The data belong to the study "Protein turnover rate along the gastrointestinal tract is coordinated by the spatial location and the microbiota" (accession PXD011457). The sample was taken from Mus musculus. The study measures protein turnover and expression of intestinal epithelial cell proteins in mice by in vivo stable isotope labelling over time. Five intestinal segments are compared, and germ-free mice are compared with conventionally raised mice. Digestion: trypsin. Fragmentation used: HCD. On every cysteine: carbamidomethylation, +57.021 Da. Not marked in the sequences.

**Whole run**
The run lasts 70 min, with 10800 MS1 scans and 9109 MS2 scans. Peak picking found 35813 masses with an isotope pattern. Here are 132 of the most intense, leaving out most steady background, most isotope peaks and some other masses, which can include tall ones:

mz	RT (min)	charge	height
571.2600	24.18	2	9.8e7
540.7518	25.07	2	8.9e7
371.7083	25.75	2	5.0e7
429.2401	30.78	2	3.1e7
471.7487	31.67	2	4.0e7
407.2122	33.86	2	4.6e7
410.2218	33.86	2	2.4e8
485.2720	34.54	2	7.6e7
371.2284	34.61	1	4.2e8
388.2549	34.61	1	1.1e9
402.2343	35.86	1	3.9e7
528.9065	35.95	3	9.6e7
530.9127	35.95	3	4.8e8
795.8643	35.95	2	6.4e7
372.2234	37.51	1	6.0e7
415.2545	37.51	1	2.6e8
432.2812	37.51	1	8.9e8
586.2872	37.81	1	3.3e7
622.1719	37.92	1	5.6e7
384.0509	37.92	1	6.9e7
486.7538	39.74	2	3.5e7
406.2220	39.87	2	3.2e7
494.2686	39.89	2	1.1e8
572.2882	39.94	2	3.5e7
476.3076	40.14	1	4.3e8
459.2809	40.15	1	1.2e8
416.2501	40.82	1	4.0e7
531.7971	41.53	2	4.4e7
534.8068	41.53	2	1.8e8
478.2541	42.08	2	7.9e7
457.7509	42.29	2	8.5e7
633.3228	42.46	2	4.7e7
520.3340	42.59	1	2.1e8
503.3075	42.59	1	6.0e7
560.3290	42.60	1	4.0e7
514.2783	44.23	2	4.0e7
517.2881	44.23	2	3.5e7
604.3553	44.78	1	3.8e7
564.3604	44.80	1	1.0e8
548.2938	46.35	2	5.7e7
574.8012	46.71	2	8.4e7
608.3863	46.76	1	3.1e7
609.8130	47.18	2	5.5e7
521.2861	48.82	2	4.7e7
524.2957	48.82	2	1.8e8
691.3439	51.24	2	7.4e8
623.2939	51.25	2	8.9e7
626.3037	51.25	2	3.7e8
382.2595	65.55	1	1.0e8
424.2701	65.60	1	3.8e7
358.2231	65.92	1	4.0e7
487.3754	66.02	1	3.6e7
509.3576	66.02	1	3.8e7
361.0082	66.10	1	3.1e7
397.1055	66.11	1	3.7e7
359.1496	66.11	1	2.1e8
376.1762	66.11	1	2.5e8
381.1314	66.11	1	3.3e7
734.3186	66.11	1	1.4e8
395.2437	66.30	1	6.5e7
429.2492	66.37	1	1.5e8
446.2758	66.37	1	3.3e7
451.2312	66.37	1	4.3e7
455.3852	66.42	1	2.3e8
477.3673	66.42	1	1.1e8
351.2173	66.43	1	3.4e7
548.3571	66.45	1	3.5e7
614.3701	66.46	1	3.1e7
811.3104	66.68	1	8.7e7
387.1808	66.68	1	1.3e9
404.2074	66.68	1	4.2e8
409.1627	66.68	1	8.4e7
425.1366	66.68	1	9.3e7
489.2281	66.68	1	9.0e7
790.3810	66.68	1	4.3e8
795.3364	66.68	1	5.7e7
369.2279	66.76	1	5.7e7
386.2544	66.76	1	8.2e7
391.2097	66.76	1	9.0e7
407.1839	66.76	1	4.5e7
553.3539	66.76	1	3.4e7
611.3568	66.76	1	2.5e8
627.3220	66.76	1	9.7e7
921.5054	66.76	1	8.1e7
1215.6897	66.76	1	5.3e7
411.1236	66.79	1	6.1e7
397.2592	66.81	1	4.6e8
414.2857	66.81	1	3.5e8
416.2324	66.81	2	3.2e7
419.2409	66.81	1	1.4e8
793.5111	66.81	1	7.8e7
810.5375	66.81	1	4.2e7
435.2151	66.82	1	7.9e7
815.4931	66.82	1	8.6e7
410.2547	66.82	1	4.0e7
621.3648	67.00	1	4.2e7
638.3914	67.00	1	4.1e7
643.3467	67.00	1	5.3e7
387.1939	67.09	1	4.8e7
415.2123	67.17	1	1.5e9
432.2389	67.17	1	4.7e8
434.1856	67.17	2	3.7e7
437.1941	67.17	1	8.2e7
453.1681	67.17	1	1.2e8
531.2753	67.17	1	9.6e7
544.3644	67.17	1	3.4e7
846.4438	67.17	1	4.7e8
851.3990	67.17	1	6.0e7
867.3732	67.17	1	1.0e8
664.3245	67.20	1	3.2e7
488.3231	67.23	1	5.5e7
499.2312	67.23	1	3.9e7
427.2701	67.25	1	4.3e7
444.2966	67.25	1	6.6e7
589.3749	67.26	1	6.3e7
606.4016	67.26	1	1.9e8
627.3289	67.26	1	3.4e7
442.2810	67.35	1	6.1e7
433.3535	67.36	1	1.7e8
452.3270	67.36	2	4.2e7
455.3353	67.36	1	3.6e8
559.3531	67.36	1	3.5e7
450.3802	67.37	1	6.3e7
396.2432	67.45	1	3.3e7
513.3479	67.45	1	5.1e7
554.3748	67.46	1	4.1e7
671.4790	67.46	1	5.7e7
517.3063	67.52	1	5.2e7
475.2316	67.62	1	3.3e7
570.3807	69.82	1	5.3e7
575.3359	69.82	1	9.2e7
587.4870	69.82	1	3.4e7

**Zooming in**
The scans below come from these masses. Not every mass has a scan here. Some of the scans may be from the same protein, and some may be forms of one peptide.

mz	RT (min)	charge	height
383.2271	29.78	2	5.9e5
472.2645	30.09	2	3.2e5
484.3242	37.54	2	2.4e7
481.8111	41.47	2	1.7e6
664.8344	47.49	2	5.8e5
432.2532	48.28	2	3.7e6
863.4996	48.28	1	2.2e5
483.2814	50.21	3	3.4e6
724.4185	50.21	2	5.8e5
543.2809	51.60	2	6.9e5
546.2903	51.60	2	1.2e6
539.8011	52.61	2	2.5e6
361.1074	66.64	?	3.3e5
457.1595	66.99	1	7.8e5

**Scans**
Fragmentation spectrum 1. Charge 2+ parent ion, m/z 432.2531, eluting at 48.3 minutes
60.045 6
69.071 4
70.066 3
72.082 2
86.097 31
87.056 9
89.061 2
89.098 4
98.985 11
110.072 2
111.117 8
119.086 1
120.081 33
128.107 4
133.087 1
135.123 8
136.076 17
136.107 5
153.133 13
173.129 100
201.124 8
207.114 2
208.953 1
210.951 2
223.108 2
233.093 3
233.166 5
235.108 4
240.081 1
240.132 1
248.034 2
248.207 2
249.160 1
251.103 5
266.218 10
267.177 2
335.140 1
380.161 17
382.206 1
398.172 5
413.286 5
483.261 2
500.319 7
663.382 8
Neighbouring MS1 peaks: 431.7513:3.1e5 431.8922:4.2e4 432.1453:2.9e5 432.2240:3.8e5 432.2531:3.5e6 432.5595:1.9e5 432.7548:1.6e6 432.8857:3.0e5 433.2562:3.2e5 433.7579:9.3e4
Peptide: SLYSFIK(+6.02)
Est. probability: 99%
Not ruled out: none in contention
Ions assigned: a1+ = 60.045; immonium L/I = 86.097; immonium F = 120.081; y1-H2O+ = 135.123; immonium Y = 136.076; y1-NH3+ = 136.107; y1+ = 153.133; a2+ = 173.129; b2+ = 201.124; internal-SF-CO = 207.114; internal-YS-CO = 223.108; internal-YS-H2O = 233.093; internal-SF = 235.108; y2-H2O+ = 248.207; internal-YS = 251.103; y2+ = 266.218; internal-YSF-H2O = 380.161; internal-YSF = 398.172; y3+ = 413.286; y4+ = 500.319; y5+ = 663.382

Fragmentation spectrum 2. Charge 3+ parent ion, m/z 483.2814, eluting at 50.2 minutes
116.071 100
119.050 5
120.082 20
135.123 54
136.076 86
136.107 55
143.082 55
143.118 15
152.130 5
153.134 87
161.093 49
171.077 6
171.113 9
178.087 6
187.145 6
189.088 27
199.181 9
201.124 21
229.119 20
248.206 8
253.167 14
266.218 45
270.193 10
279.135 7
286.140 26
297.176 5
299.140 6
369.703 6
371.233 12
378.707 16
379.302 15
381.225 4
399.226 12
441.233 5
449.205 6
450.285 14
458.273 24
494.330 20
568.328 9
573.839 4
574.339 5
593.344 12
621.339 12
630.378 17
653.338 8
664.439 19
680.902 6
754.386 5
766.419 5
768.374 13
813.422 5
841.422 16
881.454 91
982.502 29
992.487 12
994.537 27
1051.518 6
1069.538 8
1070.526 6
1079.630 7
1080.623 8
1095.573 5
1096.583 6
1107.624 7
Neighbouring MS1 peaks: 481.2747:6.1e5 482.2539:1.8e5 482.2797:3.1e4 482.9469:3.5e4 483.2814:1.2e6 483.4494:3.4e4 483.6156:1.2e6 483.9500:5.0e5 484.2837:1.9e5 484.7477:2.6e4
Peptide: AADYLHVALDLLK(+6.02)
Est. probability: 99%
Not ruled out: none in contention
Ions assigned: y1-H2O+ = 135.123; immonium Y = 136.076; y1-NH3+ = 136.107; b2+ = 143.082; y1+ = 153.134; y2-H2O+ = 248.206; y2+ = 266.218; y3+ = 379.302; internal-VALD = 399.226; y4+ = 494.330; b8+ = 841.422; b10-H2O+ = 1051.518; b10+ = 1069.538

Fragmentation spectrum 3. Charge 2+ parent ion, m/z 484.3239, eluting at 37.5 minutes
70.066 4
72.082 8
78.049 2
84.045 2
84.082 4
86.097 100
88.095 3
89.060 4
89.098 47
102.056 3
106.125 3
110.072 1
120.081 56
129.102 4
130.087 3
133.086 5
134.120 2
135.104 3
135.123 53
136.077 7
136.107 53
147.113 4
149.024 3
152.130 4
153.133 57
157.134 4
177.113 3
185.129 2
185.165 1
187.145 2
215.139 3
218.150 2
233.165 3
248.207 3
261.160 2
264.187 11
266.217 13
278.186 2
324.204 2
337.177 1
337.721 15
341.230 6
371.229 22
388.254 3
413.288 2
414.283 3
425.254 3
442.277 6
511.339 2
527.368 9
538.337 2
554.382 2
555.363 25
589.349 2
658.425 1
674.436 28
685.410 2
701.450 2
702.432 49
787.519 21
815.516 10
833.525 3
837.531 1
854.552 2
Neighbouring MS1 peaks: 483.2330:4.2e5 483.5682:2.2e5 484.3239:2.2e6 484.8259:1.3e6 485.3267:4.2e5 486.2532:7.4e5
Peptide: K(+6.02)LER(+6.02)YLK(+6.02)
Est. probability: 75%
Not ruled out: none in contention
Ions assigned: immonium E-H2O = 84.045; immonium L/I = 86.097; immonium E = 102.056; y1-H2O+ = 135.123; immonium Y = 136.077; y1-NH3+ = 136.107; y1+ = 153.133; b2+ = 248.207; y2+ = 266.217; a5+ = 674.436; b5-NH3+ = 685.410; b5+ = 702.432; a6+ = 787.519; b6+ = 815.516; y6+ = 833.525

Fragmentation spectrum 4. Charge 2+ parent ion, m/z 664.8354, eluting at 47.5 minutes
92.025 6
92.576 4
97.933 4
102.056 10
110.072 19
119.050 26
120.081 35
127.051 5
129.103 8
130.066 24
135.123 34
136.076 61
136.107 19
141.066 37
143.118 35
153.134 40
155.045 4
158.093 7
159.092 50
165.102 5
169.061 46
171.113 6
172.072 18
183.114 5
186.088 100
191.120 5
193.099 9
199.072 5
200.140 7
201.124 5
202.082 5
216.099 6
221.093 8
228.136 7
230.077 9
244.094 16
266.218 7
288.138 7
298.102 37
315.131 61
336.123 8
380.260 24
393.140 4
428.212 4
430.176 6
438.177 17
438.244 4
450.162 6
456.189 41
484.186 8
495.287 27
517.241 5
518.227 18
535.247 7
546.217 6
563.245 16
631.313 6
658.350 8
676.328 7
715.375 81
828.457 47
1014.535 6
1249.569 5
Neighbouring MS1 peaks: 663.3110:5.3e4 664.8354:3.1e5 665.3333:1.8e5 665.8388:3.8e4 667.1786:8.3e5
Peptide: ANEWLGYDNIK(+6.02)
Est. probability: 99%
Not ruled out: none in contention
Ions assigned: immonium E = 102.056; y1-H2O+ = 135.123; immonium Y = 136.076; y1-NH3+ = 136.107; internal-LG-CO = 143.118; y1+ = 153.134; a2+ = 158.093; immonium W = 159.092; b2-NH3+ = 169.061; internal-LG = 171.113; b2+ = 186.088; internal-GY-CO = 193.099; internal-NI-CO = 200.140; internal-DN-CO = 202.082; internal-NE-CO = 216.099; internal-GY = 221.093; internal-NI = 228.136; internal-DN = 230.077; internal-NE = 244.094; y2+ = 266.218; b3-NH3+ = 298.102; b3+ = 315.131; internal-GYD = 336.123; y3+ = 380.260; internal-YDN = 393.140; internal-NEW = 430.176; internal-GYDN = 450.162; b4-NH3+ = 484.186; y4+ = 495.287; y5+ = 658.350; y6+ = 715.375; y7+ = 828.457; y8+ = 1014.535

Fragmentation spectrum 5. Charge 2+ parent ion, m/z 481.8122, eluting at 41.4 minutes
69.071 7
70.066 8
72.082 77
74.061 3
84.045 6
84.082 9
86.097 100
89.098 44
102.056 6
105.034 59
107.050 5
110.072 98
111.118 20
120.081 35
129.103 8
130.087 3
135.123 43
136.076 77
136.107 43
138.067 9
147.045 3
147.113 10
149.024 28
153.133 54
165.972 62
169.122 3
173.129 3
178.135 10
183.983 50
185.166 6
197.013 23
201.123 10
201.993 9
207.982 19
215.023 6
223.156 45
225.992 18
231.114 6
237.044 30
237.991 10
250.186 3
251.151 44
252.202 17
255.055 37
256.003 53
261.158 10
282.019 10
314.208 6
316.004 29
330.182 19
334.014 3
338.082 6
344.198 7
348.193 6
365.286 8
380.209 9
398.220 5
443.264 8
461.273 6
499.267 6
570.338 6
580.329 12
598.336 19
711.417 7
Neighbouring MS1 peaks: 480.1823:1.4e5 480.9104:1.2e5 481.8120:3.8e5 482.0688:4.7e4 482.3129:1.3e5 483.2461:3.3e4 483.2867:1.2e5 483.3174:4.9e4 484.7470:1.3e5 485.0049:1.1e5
Peptide: HLFTVLVK(+6.02)
Est. probability: 99%
Not ruled out: none in contention
Ions assigned: immonium V = 72.082; immonium T = 74.061; immonium L/I = 86.097; immonium H = 110.072; immonium F = 120.081; y1-H2O+ = 135.123; y1-NH3+ = 136.107; y1+ = 153.133; internal-TV-CO = 173.129; internal-TV = 201.123; a2+ = 223.156; b2+ = 251.151; y2+ = 252.202; internal-LF = 261.158; internal-TVL = 314.208; internal-FTV-H2O = 330.182; internal-FTV = 348.193; y3+ = 365.286; b3-H2O+ = 380.209; b3+ = 398.220; internal-LFTV = 461.273; b4+ = 499.267; a5+ = 570.338; b5-H2O+ = 580.329; b5+ = 598.336; b6+ = 711.417

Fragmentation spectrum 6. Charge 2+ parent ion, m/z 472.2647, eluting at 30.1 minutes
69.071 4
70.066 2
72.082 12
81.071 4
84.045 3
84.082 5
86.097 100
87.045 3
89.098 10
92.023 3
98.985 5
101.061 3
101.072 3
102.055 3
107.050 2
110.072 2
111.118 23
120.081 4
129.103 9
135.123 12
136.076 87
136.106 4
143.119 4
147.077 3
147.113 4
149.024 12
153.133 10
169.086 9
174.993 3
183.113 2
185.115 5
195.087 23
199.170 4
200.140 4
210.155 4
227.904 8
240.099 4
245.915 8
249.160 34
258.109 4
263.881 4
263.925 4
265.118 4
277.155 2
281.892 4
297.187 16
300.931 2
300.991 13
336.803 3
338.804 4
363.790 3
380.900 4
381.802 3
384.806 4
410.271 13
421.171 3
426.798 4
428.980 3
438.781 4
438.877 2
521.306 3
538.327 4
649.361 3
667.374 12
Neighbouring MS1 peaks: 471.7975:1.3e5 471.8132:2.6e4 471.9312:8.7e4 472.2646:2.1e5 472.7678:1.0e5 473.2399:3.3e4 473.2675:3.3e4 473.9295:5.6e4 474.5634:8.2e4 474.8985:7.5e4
Peptide: LYEQLSGK(+6.02)
Est. probability: 99%
Not ruled out: none in contention
Ions assigned: immonium E-H2O = 84.045; immonium L/I = 86.097; immonium Q = 101.072; immonium E = 102.055; y1-H2O+ = 135.123; immonium Y = 136.076; y1-NH3+ = 136.106; y1+ = 153.133; y2+ = 210.155; internal-EQ-H2O = 240.099; a2+ = 249.160; internal-EQ = 258.109; b2+ = 277.155; y3+ = 297.187; y4+ = 410.271; internal-YEQ = 421.171; y5-NH3+ = 521.306; y5+ = 538.327; y6-H2O+ = 649.361; y6+ = 667.374

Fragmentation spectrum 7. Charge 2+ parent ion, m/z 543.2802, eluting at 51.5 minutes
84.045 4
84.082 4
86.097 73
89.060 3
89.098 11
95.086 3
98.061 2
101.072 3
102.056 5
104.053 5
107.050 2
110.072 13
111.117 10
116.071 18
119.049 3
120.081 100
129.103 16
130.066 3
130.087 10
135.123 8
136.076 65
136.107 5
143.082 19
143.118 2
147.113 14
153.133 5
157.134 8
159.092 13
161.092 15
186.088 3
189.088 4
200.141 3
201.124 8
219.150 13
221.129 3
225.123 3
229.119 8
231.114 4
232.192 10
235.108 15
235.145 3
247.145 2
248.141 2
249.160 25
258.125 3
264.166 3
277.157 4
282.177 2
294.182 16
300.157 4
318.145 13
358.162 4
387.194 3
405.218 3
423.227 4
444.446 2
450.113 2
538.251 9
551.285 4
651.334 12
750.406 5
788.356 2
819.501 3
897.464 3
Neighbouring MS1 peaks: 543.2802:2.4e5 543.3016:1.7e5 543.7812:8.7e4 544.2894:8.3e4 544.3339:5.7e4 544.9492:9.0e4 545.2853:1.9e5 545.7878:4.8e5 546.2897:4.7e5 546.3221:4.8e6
Peptide: STFVLDEFK
Est. probability: 99%
Not ruled out: none in contention
Ions assigned: immonium E-H2O = 84.045; immonium K-NH3 = 84.082; immonium L/I = 86.097; immonium E = 102.056; immonium F = 120.081; y1-H2O+ = 129.103; y1-NH3+ = 130.087; y1+ = 147.113; a2+ = 161.092; b2+ = 189.088; internal-LD-CO = 201.124; internal-FV-CO = 219.150; internal-LD = 229.119; internal-FV = 247.145; y2-NH3+ = 277.157; y2+ = 294.182; b3-H2O+ = 318.145; internal-LDE = 358.162; y3-H2O+ = 405.218; y3+ = 423.227; y4+ = 538.251; y5+ = 651.334; y6+ = 750.406

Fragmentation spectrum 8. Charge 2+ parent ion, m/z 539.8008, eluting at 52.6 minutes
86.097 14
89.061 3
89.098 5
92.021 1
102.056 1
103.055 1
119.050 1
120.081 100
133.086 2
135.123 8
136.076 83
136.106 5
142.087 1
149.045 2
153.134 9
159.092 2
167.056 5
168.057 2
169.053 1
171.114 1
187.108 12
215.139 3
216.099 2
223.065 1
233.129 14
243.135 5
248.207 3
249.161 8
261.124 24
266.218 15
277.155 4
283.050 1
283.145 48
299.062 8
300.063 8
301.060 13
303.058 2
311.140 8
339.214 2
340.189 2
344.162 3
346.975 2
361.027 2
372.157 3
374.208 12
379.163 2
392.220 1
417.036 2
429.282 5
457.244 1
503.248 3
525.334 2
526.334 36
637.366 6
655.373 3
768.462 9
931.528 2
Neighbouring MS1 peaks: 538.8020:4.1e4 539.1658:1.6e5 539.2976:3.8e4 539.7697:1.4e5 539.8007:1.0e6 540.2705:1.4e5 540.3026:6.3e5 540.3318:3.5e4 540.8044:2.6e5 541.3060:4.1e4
Peptide: FYLEPYLK(+6.02)
Est. probability: 99%
Not ruled out: none in contention
Ions assigned: immonium L/I = 86.097; immonium E = 102.056; immonium F = 120.081; y1-H2O+ = 135.123; immonium Y = 136.076; y1-NH3+ = 136.106; y1+ = 153.134; internal-LE-CO = 215.139; internal-PY-CO = 233.129; internal-LE = 243.135; y2-H2O+ = 248.207; internal-YL-CO = 249.161; internal-PY = 261.124; y2+ = 266.218; internal-YL = 277.155; a2+ = 283.145; b2+ = 311.140; internal-LEP = 340.189; internal-PYL = 374.208; y3+ = 429.282; internal-YLEP = 503.248; y4+ = 526.334; y5-H2O+ = 637.366; y5+ = 655.373; y6+ = 768.462; y7+ = 931.528

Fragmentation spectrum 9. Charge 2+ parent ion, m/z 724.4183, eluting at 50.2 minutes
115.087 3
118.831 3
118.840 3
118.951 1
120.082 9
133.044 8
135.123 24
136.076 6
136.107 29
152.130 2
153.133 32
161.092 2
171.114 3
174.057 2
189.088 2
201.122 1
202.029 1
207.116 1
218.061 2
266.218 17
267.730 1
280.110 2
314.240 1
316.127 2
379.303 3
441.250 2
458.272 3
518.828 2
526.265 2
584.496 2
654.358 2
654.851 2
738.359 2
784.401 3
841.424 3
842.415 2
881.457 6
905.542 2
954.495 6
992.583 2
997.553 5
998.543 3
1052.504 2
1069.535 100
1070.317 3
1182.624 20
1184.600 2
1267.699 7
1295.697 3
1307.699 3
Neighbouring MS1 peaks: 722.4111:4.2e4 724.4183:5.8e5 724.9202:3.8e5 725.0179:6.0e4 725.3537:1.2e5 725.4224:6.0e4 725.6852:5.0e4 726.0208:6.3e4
Same neutral mass as scan 2, in a different charge state and at about the same time. Recurring here: scan 2's b8+, b10+, y1+, y2+ and y3+.
Peptide: AADYLHVALDLLK(+6.02)
Est. probability: 55%
Not ruled out: none in contention
Ions assigned: a2+ = 115.087; y1-H2O+ = 135.123; immonium Y = 136.076; y1-NH3+ = 136.107; y1+ = 153.133; internal-VA = 171.114; y2+ = 266.218; y3+ = 379.303; b10-H2O++ = 526.265; b8+ = 841.424; b10+ = 1069.535; b11+ = 1182.624; b12+ = 1295.697

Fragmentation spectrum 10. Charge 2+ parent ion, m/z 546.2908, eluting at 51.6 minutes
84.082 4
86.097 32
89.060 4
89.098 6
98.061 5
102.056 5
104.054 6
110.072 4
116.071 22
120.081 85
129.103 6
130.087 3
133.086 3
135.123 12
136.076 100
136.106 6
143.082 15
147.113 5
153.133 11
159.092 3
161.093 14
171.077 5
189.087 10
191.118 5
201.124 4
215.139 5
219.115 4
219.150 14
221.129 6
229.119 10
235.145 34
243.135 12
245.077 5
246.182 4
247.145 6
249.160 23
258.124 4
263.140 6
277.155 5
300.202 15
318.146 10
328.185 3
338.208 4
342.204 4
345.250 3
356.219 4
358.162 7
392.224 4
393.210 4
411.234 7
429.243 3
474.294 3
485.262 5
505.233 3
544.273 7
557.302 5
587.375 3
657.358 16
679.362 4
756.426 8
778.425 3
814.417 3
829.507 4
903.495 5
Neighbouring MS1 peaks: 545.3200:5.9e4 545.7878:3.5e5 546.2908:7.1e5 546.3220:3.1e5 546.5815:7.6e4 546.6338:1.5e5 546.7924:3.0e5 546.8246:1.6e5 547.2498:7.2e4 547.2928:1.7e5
Compared with scan 7, this peptide measures about 6.02 Da heavier. Shared peaks include that scan's b2+. Shifted by that mass: that scan's y1+ to 153.133, y2+ to 300.202, y3+ to 429.243, y4+ to 544.273, y5+ to 657.358.
Peptide: STFVLDEFK(+6.02)
Est. probability: 99%
Not ruled out: none in contention
Ions assigned: immonium L/I = 86.097; immonium E = 102.056; immonium F = 120.081; y1-H2O+ = 135.123; y1-NH3+ = 136.106; y1+ = 153.133; a2+ = 161.093; b2-H2O+ = 171.077; b2+ = 189.087; y2+ = 300.202; b3-H2O+ = 318.146; internal-VLD = 328.185; internal-LDE = 358.162; y3-H2O+ = 411.234; y3+ = 429.243; internal-LDEF = 505.233; y4+ = 544.273; y5+ = 657.358; y6+ = 756.426; y7+ = 903.495

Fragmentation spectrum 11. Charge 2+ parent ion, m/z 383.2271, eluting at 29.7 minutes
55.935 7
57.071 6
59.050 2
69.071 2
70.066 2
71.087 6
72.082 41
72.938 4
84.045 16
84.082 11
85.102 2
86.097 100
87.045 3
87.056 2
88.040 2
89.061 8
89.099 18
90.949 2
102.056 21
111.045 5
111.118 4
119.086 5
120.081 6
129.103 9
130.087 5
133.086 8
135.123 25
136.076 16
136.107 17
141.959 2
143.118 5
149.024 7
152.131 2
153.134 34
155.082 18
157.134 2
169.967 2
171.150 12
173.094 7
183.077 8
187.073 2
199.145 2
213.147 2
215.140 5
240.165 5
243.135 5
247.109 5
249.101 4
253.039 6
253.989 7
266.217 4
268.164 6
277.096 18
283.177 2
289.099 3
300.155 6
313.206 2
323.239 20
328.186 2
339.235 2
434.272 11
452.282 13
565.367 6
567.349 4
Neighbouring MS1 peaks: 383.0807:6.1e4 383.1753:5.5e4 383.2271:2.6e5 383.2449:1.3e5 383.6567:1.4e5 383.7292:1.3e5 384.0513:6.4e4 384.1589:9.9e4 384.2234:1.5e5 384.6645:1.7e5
Peptide: TLPDVSK(+6.02)
Est. probability: 30%
Not ruled out: none in contention
Ions assigned: immonium P = 70.066; immonium V = 72.082; immonium L/I = 86.097; immonium D = 88.040; y1-H2O+ = 135.123; y1-NH3+ = 136.107; y1+ = 153.134; b2+ = 215.140; y2+ = 240.165; y3+ = 339.235

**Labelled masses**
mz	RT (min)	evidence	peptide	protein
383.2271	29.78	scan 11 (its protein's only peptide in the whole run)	TLPDVSK(+6.02) (only a guess)	Lhcgr, if the peptide is right (rests on one peptide)
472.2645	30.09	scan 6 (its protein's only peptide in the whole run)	LYEQLSGK(+6.02)	Pebp1 (rests on one peptide)
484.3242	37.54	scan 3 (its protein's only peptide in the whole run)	K(+6.02)LER(+6.02)YLK(+6.02) (uncertain)	Akap8l, if the peptide is right (rests on one peptide)
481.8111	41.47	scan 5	HLFTVLVK(+6.02)	Chia
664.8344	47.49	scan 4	ANEWLGYDNIK(+6.02)	Chia
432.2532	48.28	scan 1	SLYSFIK(+6.02)	Anxa4
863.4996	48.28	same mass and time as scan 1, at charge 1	SLYSFIK(+6.02)	Anxa4
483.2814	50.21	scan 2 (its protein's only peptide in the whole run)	AADYLHVALDLLK(+6.02)	Mpo (rests on one peptide)
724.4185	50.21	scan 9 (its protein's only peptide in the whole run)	AADYLHVALDLLK(+6.02) (uncertain)	Mpo, if the peptide is right (rests on one peptide)
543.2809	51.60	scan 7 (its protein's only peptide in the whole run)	STFVLDEFK	Eef1g (rests on one peptide)
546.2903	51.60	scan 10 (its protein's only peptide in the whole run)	STFVLDEFK(+6.02)	Eef1g (rests on one peptide)
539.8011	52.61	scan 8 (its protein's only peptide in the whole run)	FYLEPYLK(+6.02)	Uqcrb (rests on one peptide)
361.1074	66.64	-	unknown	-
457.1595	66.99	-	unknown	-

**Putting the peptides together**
- Scans 4 and 5: 2 peptides of Acidic mammalian chitinase (Chia, Q91XA9). These scans cover residues 153-160 and 330-340 of its 473 residues.